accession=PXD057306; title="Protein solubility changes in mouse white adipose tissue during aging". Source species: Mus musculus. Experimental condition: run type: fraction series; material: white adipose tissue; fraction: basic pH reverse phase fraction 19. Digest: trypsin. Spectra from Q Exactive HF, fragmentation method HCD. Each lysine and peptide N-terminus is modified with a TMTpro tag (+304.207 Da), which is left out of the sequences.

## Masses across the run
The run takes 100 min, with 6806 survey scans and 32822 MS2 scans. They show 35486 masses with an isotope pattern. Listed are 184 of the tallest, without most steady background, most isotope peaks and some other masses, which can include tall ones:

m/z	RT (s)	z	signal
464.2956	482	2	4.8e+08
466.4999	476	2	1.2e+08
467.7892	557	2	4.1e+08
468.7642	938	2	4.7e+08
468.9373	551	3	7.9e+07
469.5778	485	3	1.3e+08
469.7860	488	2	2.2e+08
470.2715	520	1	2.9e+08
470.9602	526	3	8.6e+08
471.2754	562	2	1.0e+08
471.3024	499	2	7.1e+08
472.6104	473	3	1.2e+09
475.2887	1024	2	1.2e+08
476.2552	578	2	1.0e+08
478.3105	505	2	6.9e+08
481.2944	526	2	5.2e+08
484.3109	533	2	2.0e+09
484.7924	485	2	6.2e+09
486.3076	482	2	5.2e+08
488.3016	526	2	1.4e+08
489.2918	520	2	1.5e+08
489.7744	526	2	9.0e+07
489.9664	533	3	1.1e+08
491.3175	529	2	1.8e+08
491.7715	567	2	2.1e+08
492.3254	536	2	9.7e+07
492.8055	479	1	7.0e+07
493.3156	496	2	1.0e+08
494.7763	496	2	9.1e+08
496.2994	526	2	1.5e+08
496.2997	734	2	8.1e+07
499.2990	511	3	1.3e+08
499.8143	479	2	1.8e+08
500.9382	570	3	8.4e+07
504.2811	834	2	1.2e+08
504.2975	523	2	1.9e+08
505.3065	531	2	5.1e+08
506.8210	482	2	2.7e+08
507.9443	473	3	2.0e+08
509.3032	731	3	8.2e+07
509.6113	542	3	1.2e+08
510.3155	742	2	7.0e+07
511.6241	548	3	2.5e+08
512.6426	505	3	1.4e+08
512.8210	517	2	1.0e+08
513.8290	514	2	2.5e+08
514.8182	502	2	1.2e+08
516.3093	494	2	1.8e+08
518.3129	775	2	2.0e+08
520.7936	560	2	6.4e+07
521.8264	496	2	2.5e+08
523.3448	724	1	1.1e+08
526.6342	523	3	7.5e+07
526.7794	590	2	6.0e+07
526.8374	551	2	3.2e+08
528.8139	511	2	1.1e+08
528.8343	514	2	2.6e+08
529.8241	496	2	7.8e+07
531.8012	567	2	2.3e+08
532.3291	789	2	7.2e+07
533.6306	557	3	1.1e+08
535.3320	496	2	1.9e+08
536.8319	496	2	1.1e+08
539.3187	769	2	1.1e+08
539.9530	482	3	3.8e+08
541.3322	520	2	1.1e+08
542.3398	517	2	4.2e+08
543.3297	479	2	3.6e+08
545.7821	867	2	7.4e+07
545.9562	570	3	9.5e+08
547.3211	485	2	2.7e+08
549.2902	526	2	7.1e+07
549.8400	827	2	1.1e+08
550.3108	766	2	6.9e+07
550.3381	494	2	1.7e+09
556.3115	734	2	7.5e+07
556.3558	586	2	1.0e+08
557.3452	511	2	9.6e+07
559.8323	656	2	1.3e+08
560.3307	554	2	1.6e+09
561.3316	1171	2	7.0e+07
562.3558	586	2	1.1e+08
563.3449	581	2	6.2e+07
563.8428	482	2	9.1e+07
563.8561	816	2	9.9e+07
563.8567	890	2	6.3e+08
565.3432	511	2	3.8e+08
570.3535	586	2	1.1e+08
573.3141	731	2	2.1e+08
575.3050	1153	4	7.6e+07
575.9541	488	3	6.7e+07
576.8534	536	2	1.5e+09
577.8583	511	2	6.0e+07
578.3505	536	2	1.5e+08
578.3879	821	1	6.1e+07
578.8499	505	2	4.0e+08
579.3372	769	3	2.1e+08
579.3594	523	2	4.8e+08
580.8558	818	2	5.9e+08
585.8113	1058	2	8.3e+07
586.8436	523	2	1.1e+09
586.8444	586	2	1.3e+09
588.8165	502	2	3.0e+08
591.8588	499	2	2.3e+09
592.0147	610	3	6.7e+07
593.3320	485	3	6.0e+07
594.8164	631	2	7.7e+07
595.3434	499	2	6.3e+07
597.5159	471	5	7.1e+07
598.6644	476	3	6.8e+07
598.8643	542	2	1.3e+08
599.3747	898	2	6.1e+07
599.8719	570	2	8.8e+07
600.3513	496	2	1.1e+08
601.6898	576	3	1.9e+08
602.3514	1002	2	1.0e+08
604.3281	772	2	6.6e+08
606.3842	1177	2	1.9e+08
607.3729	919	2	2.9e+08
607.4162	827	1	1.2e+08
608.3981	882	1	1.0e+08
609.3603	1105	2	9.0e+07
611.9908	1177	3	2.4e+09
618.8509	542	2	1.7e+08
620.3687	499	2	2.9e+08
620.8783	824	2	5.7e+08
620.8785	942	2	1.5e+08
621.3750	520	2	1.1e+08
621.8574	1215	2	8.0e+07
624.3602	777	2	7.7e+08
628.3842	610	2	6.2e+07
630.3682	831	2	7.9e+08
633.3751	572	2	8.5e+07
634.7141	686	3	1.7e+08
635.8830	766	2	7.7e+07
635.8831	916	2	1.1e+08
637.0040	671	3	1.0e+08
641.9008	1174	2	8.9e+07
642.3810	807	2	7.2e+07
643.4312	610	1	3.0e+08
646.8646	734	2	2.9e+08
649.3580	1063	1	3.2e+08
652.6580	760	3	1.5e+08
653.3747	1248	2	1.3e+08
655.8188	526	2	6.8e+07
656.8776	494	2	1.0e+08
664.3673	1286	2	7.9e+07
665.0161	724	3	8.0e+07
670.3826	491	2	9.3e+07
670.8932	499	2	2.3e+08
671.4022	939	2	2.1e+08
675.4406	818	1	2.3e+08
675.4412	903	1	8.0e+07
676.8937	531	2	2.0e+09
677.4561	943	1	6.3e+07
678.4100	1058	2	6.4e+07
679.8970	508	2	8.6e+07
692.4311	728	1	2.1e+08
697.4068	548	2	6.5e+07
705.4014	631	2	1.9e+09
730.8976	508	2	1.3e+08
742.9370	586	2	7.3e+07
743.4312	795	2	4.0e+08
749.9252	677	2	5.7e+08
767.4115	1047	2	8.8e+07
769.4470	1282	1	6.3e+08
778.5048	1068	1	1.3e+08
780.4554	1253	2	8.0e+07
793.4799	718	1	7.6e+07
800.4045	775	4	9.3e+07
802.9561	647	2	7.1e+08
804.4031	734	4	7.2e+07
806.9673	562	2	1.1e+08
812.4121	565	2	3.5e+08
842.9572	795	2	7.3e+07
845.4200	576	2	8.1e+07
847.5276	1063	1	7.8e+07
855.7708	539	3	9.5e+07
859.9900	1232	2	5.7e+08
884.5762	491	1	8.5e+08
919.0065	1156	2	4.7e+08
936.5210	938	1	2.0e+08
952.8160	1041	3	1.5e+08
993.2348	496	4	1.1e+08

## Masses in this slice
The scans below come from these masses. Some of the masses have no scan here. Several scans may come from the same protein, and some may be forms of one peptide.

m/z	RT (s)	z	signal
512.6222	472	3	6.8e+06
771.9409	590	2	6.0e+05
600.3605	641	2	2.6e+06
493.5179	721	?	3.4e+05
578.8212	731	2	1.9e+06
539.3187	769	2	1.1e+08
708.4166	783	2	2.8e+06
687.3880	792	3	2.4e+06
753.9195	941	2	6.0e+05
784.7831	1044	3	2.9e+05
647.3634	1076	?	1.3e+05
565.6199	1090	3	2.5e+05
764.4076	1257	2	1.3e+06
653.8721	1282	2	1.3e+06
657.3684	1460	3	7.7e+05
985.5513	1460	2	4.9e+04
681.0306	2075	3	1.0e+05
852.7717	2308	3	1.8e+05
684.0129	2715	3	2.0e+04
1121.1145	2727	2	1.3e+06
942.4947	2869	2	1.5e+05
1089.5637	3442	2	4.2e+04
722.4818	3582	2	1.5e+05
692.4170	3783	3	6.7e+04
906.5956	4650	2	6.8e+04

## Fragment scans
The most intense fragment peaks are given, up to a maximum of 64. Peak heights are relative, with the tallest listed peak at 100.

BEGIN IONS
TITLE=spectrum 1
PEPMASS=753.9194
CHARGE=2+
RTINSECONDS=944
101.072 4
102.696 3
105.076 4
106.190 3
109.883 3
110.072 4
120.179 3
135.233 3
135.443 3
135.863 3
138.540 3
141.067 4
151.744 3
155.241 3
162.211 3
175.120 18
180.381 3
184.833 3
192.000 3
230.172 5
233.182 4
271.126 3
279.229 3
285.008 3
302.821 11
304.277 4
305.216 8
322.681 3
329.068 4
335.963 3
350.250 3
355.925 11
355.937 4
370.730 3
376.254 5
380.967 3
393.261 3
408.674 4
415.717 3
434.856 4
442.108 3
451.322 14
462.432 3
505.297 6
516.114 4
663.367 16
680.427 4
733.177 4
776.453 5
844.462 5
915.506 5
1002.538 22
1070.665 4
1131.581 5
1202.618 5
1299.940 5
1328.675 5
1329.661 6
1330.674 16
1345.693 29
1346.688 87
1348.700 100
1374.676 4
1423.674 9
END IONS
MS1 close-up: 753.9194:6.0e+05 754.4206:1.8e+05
Putative peptide: AESALQSAQAAR, high
From: Ciliary rootlet coiled-coil protein 2 (Crocc2, F6XLV1)
What each peak is: y1 at 175.120 | y8 at 844.462 | y9 at 915.506 | y10 at 1002.538 | y11 at 1131.581 | b1 at 376.254 | b2 at 505.297 | b4 at 663.367 | b5 at 776.453 | immonium Q at 101.072 | intact tag at 305.216

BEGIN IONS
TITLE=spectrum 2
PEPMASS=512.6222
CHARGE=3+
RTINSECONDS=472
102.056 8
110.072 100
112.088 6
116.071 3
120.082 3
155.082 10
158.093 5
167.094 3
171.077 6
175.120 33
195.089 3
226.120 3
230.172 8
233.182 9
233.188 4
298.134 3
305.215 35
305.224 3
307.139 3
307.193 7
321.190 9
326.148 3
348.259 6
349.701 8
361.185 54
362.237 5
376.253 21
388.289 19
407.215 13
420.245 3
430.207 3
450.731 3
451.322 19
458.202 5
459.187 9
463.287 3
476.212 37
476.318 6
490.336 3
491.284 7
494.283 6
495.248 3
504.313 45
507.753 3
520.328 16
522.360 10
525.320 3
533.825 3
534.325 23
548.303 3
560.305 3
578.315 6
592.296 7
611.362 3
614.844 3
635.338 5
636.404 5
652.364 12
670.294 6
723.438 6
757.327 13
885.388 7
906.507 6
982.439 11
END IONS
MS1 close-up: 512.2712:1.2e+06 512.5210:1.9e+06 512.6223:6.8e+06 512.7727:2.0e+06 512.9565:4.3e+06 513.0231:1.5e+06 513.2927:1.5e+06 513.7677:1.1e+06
Putative peptide: AQHGDSNAK, high
From: Xanthine dehydrogenase/oxidase (Xdh, Q00519)
What each peak is: y1 at 451.322 | y2 at 522.360 | y3 at 636.404 | y4 at 723.438 | b1 at 376.253 | b2 at 504.313 | b3²⁺ at 321.190 | b4²⁺ at 349.701 | b5²⁺ at 407.215 | b6²⁺ at 450.731 | b7²⁺ at 507.753 | a1 at 348.259 | a2 at 476.318 | immonium H at 110.072 | intact tag at 305.215

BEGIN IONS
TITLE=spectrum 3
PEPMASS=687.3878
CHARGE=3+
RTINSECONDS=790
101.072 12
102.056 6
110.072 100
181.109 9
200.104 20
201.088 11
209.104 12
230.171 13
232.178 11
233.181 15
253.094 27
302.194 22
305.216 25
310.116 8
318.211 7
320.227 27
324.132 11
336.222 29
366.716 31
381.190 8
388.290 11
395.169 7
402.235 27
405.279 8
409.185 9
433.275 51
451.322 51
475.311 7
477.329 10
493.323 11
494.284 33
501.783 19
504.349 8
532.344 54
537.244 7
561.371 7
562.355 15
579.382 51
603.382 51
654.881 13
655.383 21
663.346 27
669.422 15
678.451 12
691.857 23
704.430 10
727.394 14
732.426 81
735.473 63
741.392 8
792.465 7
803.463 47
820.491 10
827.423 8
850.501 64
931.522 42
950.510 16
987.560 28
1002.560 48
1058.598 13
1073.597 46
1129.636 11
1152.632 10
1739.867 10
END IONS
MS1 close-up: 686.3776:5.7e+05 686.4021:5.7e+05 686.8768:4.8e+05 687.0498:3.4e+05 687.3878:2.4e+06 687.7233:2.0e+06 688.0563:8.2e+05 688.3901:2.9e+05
Putative peptide: QVAEAQAAHDGVQK, high
From: Ciliary rootlet coiled-coil protein 2 (Crocc2, F6XLV1)
What each peak is: y1 at 451.322 | y2 at 579.382 | y3 at 678.451 | y4 at 735.473 | y5 at 850.501 | y6 at 987.560 | y6²⁺ at 494.284 | y7 at 1058.598 | y8 at 1129.636 | b1 at 433.275 | b2 at 532.344 | b3 at 603.382 | b4 at 732.426 | b5 at 803.463 | b6 at 931.522 | b7 at 1002.560 | b8 at 1073.597 | b10²⁺ at 663.346 | b11²⁺ at 691.857 | b12²⁺ at 741.392 | y2-H2O at 561.371 | y2-NH3 at 562.355 | a1 at 405.279 | a2 at 504.349 | a4 at 704.430 | internal AH-CO at 181.109 | internal AQ at 200.104 | internal AE at 201.088 | internal AH at 209.104 | internal HD at 253.094 | internal HDG at 310.116 | internal AHD at 324.132 | internal AAHD at 395.169 | internal HDGV at 409.185 | immonium Q at 101.072 | immonium E at 102.056 | immonium H at 110.072 | intact tag at 305.216

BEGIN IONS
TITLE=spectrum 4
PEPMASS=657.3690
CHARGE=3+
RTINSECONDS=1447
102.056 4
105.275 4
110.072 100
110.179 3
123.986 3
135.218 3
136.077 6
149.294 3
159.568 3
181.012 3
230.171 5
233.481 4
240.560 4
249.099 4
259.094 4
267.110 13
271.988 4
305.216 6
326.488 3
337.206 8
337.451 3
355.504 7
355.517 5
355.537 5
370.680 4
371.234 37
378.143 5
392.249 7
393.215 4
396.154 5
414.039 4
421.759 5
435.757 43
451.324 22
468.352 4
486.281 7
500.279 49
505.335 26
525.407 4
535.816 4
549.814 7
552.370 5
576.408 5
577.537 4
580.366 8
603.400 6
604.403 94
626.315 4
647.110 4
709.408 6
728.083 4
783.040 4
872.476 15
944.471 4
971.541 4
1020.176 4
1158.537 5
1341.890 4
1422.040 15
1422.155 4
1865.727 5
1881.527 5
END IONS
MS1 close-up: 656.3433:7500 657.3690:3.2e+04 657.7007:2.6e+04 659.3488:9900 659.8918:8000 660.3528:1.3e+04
Putative peptide: SIVHEEVYEEK, high
From: Seminal vesicle secretory protein 6 (Svs6, Q64356)
What each peak is: y1 at 451.324 | y2 at 580.366 | y3 at 709.408 | y4 at 872.476 | y5 at 971.541 | y5²⁺ at 486.281 | b1 at 392.249 | b2 at 505.335 | b3 at 604.403 | b4²⁺ at 371.234 | b5²⁺ at 435.757 | b6²⁺ at 500.279 | b7²⁺ at 549.814 | a3 at 576.408 | internal HE-H2O at 249.099 | internal EE at 259.094 | internal HE at 267.110 | internal HEE-H2O at 378.143 | internal HEE at 396.154 | immonium E at 102.056 | immonium H at 110.072 | immonium Y at 136.077 | intact tag at 305.216

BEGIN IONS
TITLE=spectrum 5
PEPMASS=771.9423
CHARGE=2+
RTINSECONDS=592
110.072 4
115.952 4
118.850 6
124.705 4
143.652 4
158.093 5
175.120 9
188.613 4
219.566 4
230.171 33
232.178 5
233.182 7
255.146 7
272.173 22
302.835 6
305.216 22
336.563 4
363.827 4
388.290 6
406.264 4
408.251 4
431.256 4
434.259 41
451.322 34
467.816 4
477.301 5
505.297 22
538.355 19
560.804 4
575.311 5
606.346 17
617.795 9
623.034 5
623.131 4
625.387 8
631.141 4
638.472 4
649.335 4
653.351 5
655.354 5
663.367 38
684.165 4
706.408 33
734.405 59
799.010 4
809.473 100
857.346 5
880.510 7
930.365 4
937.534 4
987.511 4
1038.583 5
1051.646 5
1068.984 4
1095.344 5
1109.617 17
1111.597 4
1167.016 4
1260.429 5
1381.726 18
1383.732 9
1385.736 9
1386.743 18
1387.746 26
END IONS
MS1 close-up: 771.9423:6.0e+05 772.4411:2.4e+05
Putative peptide: EATGAPSSSK, high
From: Androgen receptor (Ar, P19091)
What each peak is: y1 at 451.322 | y2 at 538.355 | y3 at 625.387 | y5 at 809.473 | y6 at 880.510 | y7 at 937.534 | y8 at 1038.583 | y9 at 1109.617 | b1 at 434.259 | b2 at 505.297 | b3 at 606.346 | b4 at 663.367 | b5 at 734.405 | b8-H2O at 987.511 | a1 at 406.264 | a2 at 477.301 | a5 at 706.408 | intact tag at 305.216

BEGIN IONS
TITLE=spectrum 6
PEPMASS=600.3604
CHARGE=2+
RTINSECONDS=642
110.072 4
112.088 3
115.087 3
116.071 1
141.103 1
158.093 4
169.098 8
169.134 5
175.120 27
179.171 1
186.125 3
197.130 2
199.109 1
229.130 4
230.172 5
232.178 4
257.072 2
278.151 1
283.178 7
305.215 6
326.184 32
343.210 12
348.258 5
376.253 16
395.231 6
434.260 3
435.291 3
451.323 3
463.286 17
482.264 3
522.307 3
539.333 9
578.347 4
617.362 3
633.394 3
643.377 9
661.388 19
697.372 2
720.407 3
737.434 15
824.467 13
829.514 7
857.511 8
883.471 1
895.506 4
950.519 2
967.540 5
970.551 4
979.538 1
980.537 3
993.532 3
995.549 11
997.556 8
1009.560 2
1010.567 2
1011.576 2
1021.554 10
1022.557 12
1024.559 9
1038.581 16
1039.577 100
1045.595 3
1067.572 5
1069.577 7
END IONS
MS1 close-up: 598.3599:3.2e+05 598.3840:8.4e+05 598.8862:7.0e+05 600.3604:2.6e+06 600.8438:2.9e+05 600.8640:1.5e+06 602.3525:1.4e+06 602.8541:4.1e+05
Putative peptide: ASPTPVPAR, high
From: Ciliary rootlet coiled-coil protein 2 (Crocc2, F6XLV1)
What each peak is: y1 at 175.120 | y3 at 343.210 | y5 at 539.333 | y7 at 737.434 | y8 at 824.467 | b1 at 376.253 | b2 at 463.286 | b4 at 661.388 | b6 at 857.511 | y1-NH3 at 158.093 | y2-NH3 at 229.130 | y3-NH3 at 326.184 | y5-NH3 at 522.307 | y7-NH3 at 720.407 | b4-H2O at 643.377 | a1 at 348.258 | a2 at 435.291 | a4 at 633.394 | a6 at 829.514 | internal PTPV at 395.231 | immonium R-NH3 at 112.088 | intact tag at 305.215

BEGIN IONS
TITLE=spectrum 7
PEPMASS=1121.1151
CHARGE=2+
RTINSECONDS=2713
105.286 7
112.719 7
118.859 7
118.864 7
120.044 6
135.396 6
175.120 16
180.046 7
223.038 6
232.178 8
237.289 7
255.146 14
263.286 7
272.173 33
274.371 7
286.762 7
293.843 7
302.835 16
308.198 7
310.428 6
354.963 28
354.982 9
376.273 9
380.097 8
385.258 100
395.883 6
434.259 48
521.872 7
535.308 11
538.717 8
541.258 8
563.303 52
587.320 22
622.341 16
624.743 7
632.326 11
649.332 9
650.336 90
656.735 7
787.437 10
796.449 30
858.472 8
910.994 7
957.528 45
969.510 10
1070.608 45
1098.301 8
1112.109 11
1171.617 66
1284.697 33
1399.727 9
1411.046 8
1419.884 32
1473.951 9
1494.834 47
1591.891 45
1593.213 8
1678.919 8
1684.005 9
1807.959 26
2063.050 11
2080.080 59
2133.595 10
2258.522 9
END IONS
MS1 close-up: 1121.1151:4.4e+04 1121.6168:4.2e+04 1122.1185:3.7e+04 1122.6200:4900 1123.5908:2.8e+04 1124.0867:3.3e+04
Putative peptide: EESPPLIGQQATVSDIPR, high
From: Fibronectin (Fn1, P11276)
What each peak is: y1 at 175.120 | y2 at 272.173 | y3 at 385.258 | y5 at 587.320 | y7 at 787.437 | y8 at 858.472 | y11 at 1171.617 | y12 at 1284.697 | y14 at 1494.834 | y15 at 1591.891 | y15²⁺ at 796.449 | y16 at 1678.919 | y17 at 1807.959 | b1 at 434.259 | b2 at 563.303 | b3 at 650.336 | b6 at 957.528 | b7 at 1070.608 | y2-NH3 at 255.146 | y9-NH3 at 969.510 | b3-H2O at 632.326 | a2 at 535.308 | a3 at 622.341 | parent-H2O²⁺ at 1112.109 | internal PPL at 308.198

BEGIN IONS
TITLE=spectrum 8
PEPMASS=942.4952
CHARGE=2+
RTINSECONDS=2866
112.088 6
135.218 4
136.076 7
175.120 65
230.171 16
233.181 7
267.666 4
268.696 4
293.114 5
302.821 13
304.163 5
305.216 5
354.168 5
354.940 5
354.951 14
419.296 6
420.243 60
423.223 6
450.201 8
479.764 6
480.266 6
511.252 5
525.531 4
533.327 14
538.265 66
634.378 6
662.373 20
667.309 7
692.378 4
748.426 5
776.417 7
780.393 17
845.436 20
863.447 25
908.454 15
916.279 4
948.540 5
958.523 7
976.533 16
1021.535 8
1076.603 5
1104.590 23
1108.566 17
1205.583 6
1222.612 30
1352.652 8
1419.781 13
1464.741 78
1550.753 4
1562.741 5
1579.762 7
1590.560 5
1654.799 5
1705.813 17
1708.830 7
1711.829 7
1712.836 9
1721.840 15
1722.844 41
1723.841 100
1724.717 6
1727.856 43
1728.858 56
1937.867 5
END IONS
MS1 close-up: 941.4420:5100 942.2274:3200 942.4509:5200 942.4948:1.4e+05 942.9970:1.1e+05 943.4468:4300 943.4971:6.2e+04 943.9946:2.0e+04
Putative peptide: DLENSLQIEAYER, high
From: Serine/threonine-protein kinase MRCK beta (Cdc42bpb, Q7TT50)
What each peak is: y1 at 175.120 | y2 at 304.163 | y4 at 538.265 | y5 at 667.309 | y6 at 780.393 | y7 at 908.454 | y8 at 1021.535 | y9 at 1108.566 | y10 at 1222.612 | y12 at 1464.741 | b1 at 420.243 | b2 at 533.327 | b3 at 662.373 | b4 at 776.417 | b5 at 863.447 | b6 at 976.533 | b7 at 1104.590 | y3-NH3 at 450.201 | y10-NH3 at 1205.583 | b5-H2O at 845.436 | b6-H2O at 958.523 | a3 at 634.378 | a6 at 948.540 | a7 at 1076.603 | internal YE at 293.114 | immonium R-NH3 at 112.088 | immonium Y at 136.076 | intact tag at 305.216

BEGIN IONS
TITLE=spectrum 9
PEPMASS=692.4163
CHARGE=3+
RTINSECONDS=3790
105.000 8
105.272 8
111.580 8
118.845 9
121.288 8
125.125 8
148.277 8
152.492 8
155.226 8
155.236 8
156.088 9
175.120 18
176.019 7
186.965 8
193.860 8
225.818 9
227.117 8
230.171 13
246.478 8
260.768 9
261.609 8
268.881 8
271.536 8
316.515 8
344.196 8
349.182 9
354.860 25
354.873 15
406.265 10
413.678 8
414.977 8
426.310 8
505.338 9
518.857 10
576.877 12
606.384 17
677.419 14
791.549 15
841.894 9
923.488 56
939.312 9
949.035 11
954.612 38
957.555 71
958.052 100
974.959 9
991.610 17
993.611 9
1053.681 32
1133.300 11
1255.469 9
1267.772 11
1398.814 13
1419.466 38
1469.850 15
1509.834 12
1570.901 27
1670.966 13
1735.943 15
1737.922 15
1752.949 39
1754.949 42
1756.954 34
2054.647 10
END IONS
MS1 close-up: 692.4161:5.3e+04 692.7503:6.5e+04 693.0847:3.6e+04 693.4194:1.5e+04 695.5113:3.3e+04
Putative peptide: TVTAMDVVYALKR, high
From: Histone H4 (H4c1, P62806)
What each peak is: y1 at 175.120 | y4 at 791.549 | y5 at 954.612 | y6 at 1053.681 | y7²⁺ at 576.877 | y8 at 1267.772 | y9 at 1398.814 | y10 at 1469.850 | y11 at 1570.901 | b1 at 406.265 | b2 at 505.338 | b3 at 606.384 | b4 at 677.419 | b6 at 923.488

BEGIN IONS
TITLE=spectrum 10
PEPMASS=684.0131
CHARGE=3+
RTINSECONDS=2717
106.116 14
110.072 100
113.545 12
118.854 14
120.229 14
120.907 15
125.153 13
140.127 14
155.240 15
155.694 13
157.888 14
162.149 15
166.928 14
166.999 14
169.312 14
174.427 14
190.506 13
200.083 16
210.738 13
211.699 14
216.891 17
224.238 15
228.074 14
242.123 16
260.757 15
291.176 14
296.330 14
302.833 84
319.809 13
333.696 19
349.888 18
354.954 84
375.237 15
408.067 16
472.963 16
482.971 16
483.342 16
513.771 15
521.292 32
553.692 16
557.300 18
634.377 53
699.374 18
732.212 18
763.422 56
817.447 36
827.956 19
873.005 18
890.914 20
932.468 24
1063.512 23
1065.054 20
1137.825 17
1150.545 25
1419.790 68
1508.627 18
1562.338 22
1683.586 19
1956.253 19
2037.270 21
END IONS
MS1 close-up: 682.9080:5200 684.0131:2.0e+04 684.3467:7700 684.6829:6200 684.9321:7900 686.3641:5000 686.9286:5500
Putative peptide: SELEHSMDLEEALSR, high
From: Ciliary rootlet coiled-coil protein 2 (Crocc2, F6XLV1)
What each peak is: y3 at 375.237 | y7 at 817.447 | y8 at 932.468 | y9 at 1063.512 | y10 at 1150.545 | b2 at 521.292 | b3 at 634.377 | b4 at 763.422 | y5-H2O at 557.300 | immonium H at 110.072

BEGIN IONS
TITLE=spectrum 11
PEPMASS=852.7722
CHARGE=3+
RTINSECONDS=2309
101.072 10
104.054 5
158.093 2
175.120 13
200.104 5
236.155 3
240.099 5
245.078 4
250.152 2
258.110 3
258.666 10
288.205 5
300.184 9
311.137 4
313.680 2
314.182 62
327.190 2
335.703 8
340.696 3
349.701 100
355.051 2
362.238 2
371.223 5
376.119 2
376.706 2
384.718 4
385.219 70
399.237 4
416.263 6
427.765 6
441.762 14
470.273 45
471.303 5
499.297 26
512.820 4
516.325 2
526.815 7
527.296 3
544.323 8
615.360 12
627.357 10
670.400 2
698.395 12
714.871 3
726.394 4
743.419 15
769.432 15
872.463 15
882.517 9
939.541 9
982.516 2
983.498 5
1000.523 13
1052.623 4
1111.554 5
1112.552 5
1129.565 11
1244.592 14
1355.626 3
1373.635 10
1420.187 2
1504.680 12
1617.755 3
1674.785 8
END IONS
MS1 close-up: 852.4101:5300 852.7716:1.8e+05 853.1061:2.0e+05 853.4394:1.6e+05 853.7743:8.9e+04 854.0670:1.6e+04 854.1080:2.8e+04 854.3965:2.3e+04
Putative peptide: GHQAALGLMEDEQEQAQQLR, high
From: Secernin-2 (Scrn2, Q8VCA8)
What each peak is: y1 at 175.120 | y2 at 288.205 | y3 at 416.263 | y4 at 544.323 | y5 at 615.360 | y6 at 743.419 | y7 at 872.463 | y8 at 1000.523 | y9 at 1129.565 | y10 at 1244.592 | y11 at 1373.635 | y12 at 1504.680 | y13 at 1617.755 | y14 at 1674.785 | b1 at 362.238 | b2 at 499.297 | b2²⁺ at 250.152 | b3 at 627.357 | b3²⁺ at 314.182 | b4 at 698.395 | b4²⁺ at 349.701 | b5 at 769.432 | b5²⁺ at 385.219 | b6 at 882.517 | b6²⁺ at 441.762 | b7 at 939.541 | b7²⁺ at 470.273 | b8 at 1052.623 | b8²⁺ at 526.815 | y1-NH3 at 158.093 | y3-NH3 at 399.237 | y4-NH3 at 527.296 | y6-NH3 at 726.394 | y8-H2O at 982.516 | y8-NH3 at 983.498 | y9-H2O at 1111.554 | y11-H2O at 1355.626 | b4-H2O²⁺ at 340.696 | b5-NH3²⁺ at 376.706 | a2 at 471.303 | a4 at 670.400 | internal QA at 200.104 | internal EQ-H2O at 240.099 | internal ED at 245.078 | internal EQ at 258.110 | internal MED at 376.119 | immonium Q at 101.072 | immonium M at 104.054 | y9-H2O iso1 at 1112.552

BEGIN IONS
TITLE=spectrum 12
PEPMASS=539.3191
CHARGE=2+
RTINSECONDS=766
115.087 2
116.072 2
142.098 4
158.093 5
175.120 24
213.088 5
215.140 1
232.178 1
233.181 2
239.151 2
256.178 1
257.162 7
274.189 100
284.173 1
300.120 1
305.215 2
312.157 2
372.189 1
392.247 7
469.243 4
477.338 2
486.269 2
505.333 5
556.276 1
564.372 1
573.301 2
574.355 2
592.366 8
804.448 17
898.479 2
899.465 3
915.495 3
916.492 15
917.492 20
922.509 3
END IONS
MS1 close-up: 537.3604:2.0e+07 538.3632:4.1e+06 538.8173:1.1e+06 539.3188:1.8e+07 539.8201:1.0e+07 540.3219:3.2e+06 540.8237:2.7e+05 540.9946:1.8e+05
Putative peptide: SISPDVR, high
From: Fibronectin (Fn1, P11276)
What each peak is: y1 at 175.120 | y2 at 274.189 | y4 at 486.269 | y5 at 573.301 | b1 at 392.247 | b2 at 505.333 | b3 at 592.366 | b5 at 804.448 | y1-NH3 at 158.093 | y2-H2O at 256.178 | y2-NH3 at 257.162 | y3-NH3 at 372.189 | y4-NH3 at 469.243 | y5-NH3 at 556.276 | b3-H2O at 574.355 | a2 at 477.338 | a3 at 564.372 | internal PD at 213.088 | internal SPD at 300.120 | internal PDV at 312.157 | intact tag at 305.215

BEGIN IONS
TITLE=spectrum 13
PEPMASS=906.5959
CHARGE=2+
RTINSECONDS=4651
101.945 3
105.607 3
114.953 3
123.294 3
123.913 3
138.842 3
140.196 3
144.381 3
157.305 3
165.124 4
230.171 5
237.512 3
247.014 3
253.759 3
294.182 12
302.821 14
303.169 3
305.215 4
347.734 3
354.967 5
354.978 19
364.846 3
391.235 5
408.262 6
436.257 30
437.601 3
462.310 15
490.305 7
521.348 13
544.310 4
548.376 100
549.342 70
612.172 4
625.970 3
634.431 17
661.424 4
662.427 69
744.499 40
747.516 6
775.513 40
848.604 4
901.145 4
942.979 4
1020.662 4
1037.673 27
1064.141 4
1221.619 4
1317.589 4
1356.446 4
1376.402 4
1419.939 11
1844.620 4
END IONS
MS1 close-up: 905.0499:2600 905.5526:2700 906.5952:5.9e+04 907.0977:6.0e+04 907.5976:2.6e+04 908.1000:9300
Putative peptide: MLILPPVPVPK, high
From: Growth hormone receptor (Ghr, P16882)
What each peak is: y2 at 548.376 | y4 at 744.499 | y7 at 1037.673 | b1 at 436.257 | b2 at 549.342 | b3 at 662.427 | b4 at 775.513 | a1 at 408.262 | a2 at 521.348 | a3 at 634.431 | a4 at 747.516 | internal PPV at 294.182 | internal PPVP at 391.235 | internal PPVPV at 490.305 | intact tag at 305.215

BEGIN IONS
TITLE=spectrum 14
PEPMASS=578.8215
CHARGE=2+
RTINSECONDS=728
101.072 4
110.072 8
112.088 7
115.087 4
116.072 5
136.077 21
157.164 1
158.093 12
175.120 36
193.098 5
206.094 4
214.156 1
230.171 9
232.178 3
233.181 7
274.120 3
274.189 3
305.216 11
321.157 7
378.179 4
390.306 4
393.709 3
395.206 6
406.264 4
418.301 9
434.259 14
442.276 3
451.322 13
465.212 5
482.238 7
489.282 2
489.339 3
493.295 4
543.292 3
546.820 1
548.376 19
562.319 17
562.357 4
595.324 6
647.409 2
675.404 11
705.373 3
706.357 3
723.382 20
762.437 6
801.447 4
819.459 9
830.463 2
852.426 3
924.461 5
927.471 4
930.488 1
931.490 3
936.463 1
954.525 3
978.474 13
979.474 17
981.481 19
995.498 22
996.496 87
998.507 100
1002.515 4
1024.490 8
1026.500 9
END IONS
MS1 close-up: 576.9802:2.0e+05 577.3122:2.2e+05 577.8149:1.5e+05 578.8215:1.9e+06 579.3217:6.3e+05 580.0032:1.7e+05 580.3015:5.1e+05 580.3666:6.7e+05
Putative peptide: EQLSGYR, high
From: Ciliary rootlet coiled-coil protein 2 (Crocc2, F6XLV1)
What each peak is: y1 at 175.120 | y3 at 395.206 | y4 at 482.238 | y5 at 595.324 | y6 at 723.382 | b1 at 434.259 | b2 at 562.319 | b3 at 675.404 | b4 at 762.437 | b5 at 819.459 | y1-NH3 at 158.093 | y2-NH3 at 321.157 | y3-NH3 at 378.179 | y4-NH3 at 465.212 | y6-H2O at 705.373 | y6-NH3 at 706.357 | b5-H2O at 801.447 | a1 at 406.264 | a3 at 647.409 | immonium Q at 101.072 | immonium R-NH3 at 112.088 | immonium Y at 136.077 | intact tag at 305.216

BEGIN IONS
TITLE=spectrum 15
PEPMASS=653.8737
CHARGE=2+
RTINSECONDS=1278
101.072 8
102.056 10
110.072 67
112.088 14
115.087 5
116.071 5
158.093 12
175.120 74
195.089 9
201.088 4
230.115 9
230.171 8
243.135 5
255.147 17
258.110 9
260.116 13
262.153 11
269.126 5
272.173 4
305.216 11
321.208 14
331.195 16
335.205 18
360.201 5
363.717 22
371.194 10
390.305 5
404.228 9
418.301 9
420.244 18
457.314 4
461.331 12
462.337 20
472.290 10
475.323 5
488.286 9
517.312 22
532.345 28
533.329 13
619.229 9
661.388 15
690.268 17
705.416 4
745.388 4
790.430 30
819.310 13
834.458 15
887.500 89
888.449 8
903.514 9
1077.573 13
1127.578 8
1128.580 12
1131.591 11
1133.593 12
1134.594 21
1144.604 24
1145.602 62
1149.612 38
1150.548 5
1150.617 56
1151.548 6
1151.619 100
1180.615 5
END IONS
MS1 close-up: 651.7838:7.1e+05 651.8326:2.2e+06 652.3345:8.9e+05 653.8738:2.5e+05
Putative peptide: DLQEITQR, high
From: Protein DOP1B (Dop1b, Q3UHQ6)
What each peak is: y1 at 175.120 | y3 at 404.228 | y4 at 517.312 | y7 at 887.500 | b1 at 420.244 | b2 at 533.329 | b3 at 661.388 | b4 at 790.430 | b5 at 903.514 | y1-NH3 at 158.093 | internal LQE at 371.194 | immonium Q at 101.072 | immonium E at 102.056 | immonium R-NH3 at 112.088 | intact tag at 305.216
Likely co-fragmented peptide: LGTEEISPR/2 at m/z 653.37, with y2 at 272.173 | y4 at 472.290 | b2 at 475.323 | b4 at 705.416 | b5 at 834.458 | y8 at 888.449

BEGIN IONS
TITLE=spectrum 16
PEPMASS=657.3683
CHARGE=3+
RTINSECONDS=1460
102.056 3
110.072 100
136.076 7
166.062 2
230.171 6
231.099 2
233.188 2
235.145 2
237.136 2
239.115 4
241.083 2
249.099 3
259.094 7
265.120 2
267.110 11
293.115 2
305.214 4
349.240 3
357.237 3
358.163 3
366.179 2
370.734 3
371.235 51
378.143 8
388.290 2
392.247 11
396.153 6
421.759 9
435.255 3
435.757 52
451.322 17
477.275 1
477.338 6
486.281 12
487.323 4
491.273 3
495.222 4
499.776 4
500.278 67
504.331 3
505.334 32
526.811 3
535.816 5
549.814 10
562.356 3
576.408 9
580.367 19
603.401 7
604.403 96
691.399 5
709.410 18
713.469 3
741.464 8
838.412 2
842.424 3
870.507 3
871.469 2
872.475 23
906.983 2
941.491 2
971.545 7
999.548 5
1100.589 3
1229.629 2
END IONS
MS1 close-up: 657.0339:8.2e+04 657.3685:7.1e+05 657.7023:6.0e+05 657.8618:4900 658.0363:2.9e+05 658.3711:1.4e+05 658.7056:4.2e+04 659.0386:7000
The same precursor as scan 4 and at about the same time. Recurring here: scan 4's b5²⁺, b6²⁺, b7²⁺, y1, y2, y3, y4 and y5.
Putative peptide: SIVHEEVYEEK, high
From: Seminal vesicle secretory protein 6 (Svs6, Q64356)
What each peak is: y1 at 451.322 | y2 at 580.367 | y3 at 709.410 | y4 at 872.475 | y5 at 971.545 | y6 at 1100.589 | y7 at 1229.629 | b1 at 392.247 | b2 at 505.334 | b3 at 604.403 | b4 at 741.464 | b4²⁺ at 371.235 | b5 at 870.507 | b5²⁺ at 435.757 | b6 at 999.548 | b6²⁺ at 500.278 | b7²⁺ at 549.814 | y2-H2O at 562.356 | y3-H2O at 691.399 | y5-H2O²⁺ at 477.275 | b2-H2O at 487.323 | b6-H2O²⁺ at 491.273 | a2 at 477.338 | a3 at 576.408 | a4 at 713.469 | internal EE-CO at 231.099 | internal VH at 237.136 | internal HE-CO at 239.115 | internal EE-H2O at 241.083 | internal HE-H2O at 249.099 | internal EE at 259.094 | internal YE-CO at 265.120 | internal HE at 267.110 | internal YE at 293.115 | internal EEV at 358.163 | internal VHE at 366.179 | internal HEE-H2O at 378.143 | internal HEE at 396.153 | internal VHEE at 495.222 | immonium E at 102.056 | immonium H at 110.072 | immonium Y at 136.076 | intact tag at 305.214

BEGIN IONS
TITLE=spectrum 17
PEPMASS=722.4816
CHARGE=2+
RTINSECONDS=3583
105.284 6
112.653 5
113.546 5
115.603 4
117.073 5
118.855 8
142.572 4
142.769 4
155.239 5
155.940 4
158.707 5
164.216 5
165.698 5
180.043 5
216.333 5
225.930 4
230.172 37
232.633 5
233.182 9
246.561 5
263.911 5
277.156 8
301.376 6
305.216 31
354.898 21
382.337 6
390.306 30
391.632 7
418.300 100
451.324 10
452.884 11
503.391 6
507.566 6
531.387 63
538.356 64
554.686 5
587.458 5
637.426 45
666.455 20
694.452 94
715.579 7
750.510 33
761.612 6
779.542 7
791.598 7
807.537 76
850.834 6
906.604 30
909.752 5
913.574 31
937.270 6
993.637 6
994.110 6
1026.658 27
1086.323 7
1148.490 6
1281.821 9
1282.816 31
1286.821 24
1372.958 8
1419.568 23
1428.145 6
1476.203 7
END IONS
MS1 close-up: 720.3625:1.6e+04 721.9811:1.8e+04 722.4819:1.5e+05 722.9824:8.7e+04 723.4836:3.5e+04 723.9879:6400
Putative peptide: LIYLVSK, high
From: Igk protein (Igk, Q58EU8)
What each peak is: y1 at 451.324 | y2 at 538.356 | y3 at 637.426 | y4 at 750.510 | y5 at 913.574 | y6 at 1026.658 | b1 at 418.300 | b2 at 531.387 | b3 at 694.452 | b4 at 807.537 | b5 at 906.604 | b6 at 993.637 | a1 at 390.306 | a2 at 503.391 | a3 at 666.455 | a4 at 779.542 | internal IY at 277.156 | intact tag at 305.216

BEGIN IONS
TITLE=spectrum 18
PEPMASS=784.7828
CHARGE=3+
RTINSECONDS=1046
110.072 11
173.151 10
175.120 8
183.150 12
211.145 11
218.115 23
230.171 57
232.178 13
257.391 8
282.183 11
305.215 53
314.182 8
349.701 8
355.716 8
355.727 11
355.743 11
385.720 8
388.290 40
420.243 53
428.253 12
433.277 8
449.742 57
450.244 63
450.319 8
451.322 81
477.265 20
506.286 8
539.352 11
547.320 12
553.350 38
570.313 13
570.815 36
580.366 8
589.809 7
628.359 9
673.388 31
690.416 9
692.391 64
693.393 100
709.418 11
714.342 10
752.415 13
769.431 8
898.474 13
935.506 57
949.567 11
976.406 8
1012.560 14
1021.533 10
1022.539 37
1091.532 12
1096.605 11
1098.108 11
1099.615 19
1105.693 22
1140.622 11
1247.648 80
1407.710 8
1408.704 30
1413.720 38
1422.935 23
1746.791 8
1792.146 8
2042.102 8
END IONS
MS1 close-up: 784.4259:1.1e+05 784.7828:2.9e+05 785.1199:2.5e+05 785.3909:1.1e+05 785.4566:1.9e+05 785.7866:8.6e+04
Putative peptide: DGPVKPQSPEEEK, high
From: Zinc transporter SLC39A7 (Slc39a7, Q31125)
What each peak is: y1 at 451.322 | y2 at 580.366 | y5 at 935.506 | y6 at 1022.539 | y8 at 1247.648 | b1 at 420.243 | b2 at 477.265 | b4 at 673.388 | b5 at 1105.693 | b5²⁺ at 553.350 | intact tag at 305.215

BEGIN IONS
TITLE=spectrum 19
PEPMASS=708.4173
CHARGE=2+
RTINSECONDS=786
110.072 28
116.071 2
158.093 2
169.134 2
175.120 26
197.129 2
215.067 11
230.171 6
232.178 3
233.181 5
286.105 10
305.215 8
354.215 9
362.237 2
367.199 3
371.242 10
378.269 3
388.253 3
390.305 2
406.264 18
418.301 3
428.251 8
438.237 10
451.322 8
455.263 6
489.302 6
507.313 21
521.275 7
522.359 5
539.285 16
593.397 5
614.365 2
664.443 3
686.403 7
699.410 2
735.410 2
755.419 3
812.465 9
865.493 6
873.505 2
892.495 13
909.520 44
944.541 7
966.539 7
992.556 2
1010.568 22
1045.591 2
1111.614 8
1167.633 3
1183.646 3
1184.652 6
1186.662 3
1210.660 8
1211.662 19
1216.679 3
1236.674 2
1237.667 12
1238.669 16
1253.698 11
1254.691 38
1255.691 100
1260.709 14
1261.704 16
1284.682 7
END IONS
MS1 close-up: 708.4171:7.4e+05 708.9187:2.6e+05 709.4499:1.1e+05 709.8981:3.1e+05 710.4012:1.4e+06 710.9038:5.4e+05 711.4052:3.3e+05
Putative peptide: TTPPTAATPVR, high
From: Fibronectin (Fn1, P11276)
What each peak is: y1 at 175.120 | y3 at 371.242 | y6 at 614.365 | y8 at 812.465 | y9 at 909.520 | y9²⁺ at 455.263 | y10 at 1010.568 | b1 at 406.264 | b2 at 507.313 | b6 at 873.505 | b7 at 944.541 | b8 at 1045.591 | y1-NH3 at 158.093 | y3-NH3 at 354.215 | y9-NH3 at 892.495 | y10-H2O at 992.556 | b2-H2O at 489.302 | a1 at 378.269 | parent-H2O²⁺ at 699.410 | internal PPTA at 367.199 | internal PPTAA at 438.237 | internal PPTAAT at 539.285 | intact tag at 305.215

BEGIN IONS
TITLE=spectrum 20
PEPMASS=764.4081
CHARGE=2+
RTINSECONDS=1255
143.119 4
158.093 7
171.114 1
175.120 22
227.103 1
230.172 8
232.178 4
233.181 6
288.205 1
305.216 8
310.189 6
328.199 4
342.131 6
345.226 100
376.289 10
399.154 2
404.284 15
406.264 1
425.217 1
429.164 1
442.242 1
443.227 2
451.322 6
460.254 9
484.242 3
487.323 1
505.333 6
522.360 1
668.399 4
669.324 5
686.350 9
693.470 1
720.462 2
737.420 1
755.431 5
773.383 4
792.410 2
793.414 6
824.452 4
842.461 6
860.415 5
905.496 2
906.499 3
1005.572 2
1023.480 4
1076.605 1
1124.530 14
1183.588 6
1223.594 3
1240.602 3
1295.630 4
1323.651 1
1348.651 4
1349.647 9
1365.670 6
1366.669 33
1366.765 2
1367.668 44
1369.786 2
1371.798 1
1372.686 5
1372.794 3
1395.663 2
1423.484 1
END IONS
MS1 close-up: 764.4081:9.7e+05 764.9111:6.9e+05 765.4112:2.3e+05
Putative peptide: VTYSSPEDGIR, high
From: Fibronectin (Fn1, P11276)
What each peak is: y1 at 175.120 | y2 at 288.205 | y3 at 345.226 | y4 at 460.254 | y6 at 686.350 | y7 at 773.383 | y8 at 860.415 | y9 at 1023.480 | y10 at 1124.530 | b1 at 404.284 | b2 at 505.333 | b3 at 668.399 | b4 at 755.431 | b5 at 842.461 | b8 at 1183.588 | b9 at 1240.602 | y1-NH3 at 158.093 | y3-NH3 at 328.199 | y4-H2O at 442.242 | y4-NH3 at 443.227 | y6-NH3 at 669.324 | b2-H2O at 487.323 | b4-H2O at 737.420 | b5-H2O at 824.452 | a1 at 376.289 | internal GI-CO at 143.119 | internal GI at 171.114 | internal PE at 227.103 | internal PED at 342.131 | internal PEDG at 399.154 | internal SPED at 429.164 | intact tag at 305.216

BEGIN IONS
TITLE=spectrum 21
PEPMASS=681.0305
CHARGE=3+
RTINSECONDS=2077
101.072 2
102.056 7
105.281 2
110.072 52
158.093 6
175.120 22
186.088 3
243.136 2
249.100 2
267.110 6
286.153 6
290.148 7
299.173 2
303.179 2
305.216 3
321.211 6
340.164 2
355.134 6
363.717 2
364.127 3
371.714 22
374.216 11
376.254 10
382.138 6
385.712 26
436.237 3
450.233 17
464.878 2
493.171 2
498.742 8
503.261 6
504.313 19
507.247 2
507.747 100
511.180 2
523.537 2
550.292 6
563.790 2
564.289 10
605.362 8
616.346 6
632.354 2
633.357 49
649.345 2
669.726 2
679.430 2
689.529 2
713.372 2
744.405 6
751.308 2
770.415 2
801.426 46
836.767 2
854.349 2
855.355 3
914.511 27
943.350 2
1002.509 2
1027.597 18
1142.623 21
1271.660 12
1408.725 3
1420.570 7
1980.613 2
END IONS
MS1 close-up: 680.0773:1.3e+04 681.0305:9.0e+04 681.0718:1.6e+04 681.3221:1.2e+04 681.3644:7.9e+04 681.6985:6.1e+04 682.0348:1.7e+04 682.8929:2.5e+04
Putative peptide: AQEHEDLLGQLEAQR, high
From: Ciliary rootlet coiled-coil protein 2 (Crocc2, F6XLV1)
What each peak is: y1 at 175.120 | y2 at 303.179 | y3 at 374.216 | y4 at 503.261 | y5 at 616.346 | y6 at 744.405 | y7 at 801.426 | y8 at 914.511 | y9 at 1027.597 | y10 at 1142.623 | y11 at 1271.660 | y12 at 1408.725 | b1 at 376.254 | b2 at 504.313 | b3 at 633.357 | b4 at 770.415 | b4²⁺ at 385.712 | b5²⁺ at 450.233 | b6²⁺ at 507.747 | b7²⁺ at 564.289 | b9²⁺ at 649.345 | b10²⁺ at 713.372 | y1-NH3 at 158.093 | y2-NH3 at 286.153 | b6-H2O²⁺ at 498.742 | a3 at 605.362 | internal GQ at 186.088 | internal LE at 243.136 | internal EH-H2O at 249.100 | internal EH at 267.110 | internal LGQ at 299.173 | internal HED-H2O at 364.127 | internal HED at 382.138 | internal EHED at 511.180 | immonium Q at 101.072 | immonium E at 102.056 | immonium H at 110.072 | intact tag at 305.216

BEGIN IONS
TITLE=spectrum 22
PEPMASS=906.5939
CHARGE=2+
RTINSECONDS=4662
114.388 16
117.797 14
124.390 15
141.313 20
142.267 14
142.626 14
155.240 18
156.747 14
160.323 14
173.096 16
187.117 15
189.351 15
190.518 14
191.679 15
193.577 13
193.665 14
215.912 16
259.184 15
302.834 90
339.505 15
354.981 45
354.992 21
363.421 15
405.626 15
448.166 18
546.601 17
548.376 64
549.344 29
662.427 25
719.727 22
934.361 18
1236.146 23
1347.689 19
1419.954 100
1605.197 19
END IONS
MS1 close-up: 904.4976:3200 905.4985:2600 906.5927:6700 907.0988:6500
The same precursor as scan 13 and at about the same time. Shared peaks include that scan's b2, b3 and y2.
Putative peptide: MLILPPVPVPK, fairly high
From: Growth hormone receptor (Ghr, P16882)
What each peak is: y2 at 548.376 | b2 at 549.344 | b3 at 662.427

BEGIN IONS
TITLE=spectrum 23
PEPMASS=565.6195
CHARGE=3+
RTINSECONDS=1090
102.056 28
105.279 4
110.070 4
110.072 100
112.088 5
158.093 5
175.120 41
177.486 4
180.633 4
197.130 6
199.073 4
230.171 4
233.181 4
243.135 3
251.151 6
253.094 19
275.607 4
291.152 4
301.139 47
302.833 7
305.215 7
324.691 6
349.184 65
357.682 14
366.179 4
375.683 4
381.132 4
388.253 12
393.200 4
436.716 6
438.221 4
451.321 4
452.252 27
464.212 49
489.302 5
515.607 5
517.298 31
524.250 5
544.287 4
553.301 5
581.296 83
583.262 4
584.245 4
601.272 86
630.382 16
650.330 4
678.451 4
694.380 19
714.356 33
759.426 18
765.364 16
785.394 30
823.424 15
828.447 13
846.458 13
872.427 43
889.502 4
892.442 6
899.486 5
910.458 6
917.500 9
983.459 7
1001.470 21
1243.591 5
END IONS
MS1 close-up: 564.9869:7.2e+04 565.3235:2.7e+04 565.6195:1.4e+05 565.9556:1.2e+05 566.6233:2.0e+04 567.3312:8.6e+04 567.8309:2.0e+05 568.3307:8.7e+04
Putative peptide: M(ox)ELESALHDSSR, high
From: Glypican-1 (Gpc1, Q9QZF2)
What each peak is: y1 at 175.120 | y3 at 349.184 | y4 at 464.212 | y5 at 601.272 | y5²⁺ at 301.139 | y6 at 714.356 | y6²⁺ at 357.682 | y7 at 785.394 | y7²⁺ at 393.200 | y8 at 872.427 | y8²⁺ at 436.716 | y9 at 1001.470 | y11 at 1243.591 | b1 at 452.252 | b2 at 581.296 | b3 at 694.380 | b4 at 823.424 | b5 at 910.458 | y1-NH3 at 158.093 | y5-H2O at 583.262 | y5-NH3 at 584.245 | y9-H2O at 983.459 | b2-CH4SO at 517.298 | b3-CH4SO at 630.382 | b4-CH4SO at 759.426 | b5-CH4SO at 846.458 | b5-H2O at 892.442 | b6-CH4SO at 917.500 | a2 at 553.301 | parent-CH4SO³⁺ at 544.287 | internal EL at 243.135 | internal LH at 251.151 | internal HD at 253.094 | internal LHD at 366.179 | immonium E at 102.056 | immonium H at 110.072 | immonium R-NH3 at 112.088 | intact tag at 305.215

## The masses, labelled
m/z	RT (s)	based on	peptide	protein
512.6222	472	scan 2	AQHGDSNAK	Xdh
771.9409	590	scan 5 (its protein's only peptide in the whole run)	EATGAPSSSK	Ar (rests on one peptide)
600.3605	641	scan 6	ASPTPVPAR	Crocc2
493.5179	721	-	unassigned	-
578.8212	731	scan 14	EQLSGYR	Crocc2
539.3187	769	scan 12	SISPDVR	Fn1
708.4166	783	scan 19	TTPPTAATPVR	Fn1
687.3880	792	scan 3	QVAEAQAAHDGVQK	Crocc2
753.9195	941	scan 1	AESALQSAQAAR	Crocc2
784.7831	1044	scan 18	DGPVKPQSPEEEK	Slc39a7
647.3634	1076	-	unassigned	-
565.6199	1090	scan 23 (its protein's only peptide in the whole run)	M(ox)ELESALHDSSR	Gpc1 (rests on one peptide)
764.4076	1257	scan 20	VTYSSPEDGIR	Fn1
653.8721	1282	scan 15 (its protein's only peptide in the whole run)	DLQEITQR	Dop1b (rests on one peptide)
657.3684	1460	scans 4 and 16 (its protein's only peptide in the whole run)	SIVHEEVYEEK	Svs6 (rests on one peptide)
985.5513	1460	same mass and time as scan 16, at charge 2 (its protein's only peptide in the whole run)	SIVHEEVYEEK	Svs6 (rests on one peptide)
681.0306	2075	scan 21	AQEHEDLLGQLEAQR	Crocc2
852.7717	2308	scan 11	GHQAALGLMEDEQEQAQQLR	Scrn2
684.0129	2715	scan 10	SELEHSMDLEEALSR	Crocc2
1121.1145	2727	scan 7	EESPPLIGQQATVSDIPR	Fn1
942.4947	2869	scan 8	DLENSLQIEAYER	Cdc42bpb
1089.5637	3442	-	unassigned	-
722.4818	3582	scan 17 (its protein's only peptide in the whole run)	LIYLVSK	Igk (rests on one peptide)
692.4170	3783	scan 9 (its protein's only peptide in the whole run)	TVTAMDVVYALKR	H4c1 (rests on one peptide)
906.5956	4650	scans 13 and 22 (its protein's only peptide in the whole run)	MLILPPVPVPK	Ghr (rests on one peptide)

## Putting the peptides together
- Scans 1, 3, 6, 10, 14 and 21: 6 peptides of Ciliary rootlet coiled-coil protein 2 (Crocc2, F6XLV1). These scans cover residues 53-61, 141-155, 459-465, 479-493, 1220-1233 and 1457-1468 of its 1638 residues.
- Scans 7, 12, 19 and 20: 4 peptides of Fibronectin (Fn1, P11276). These scans cover residues 1525-1542, 1754-1764, 1950-1956 and 2150-2160 of its 2477 residues.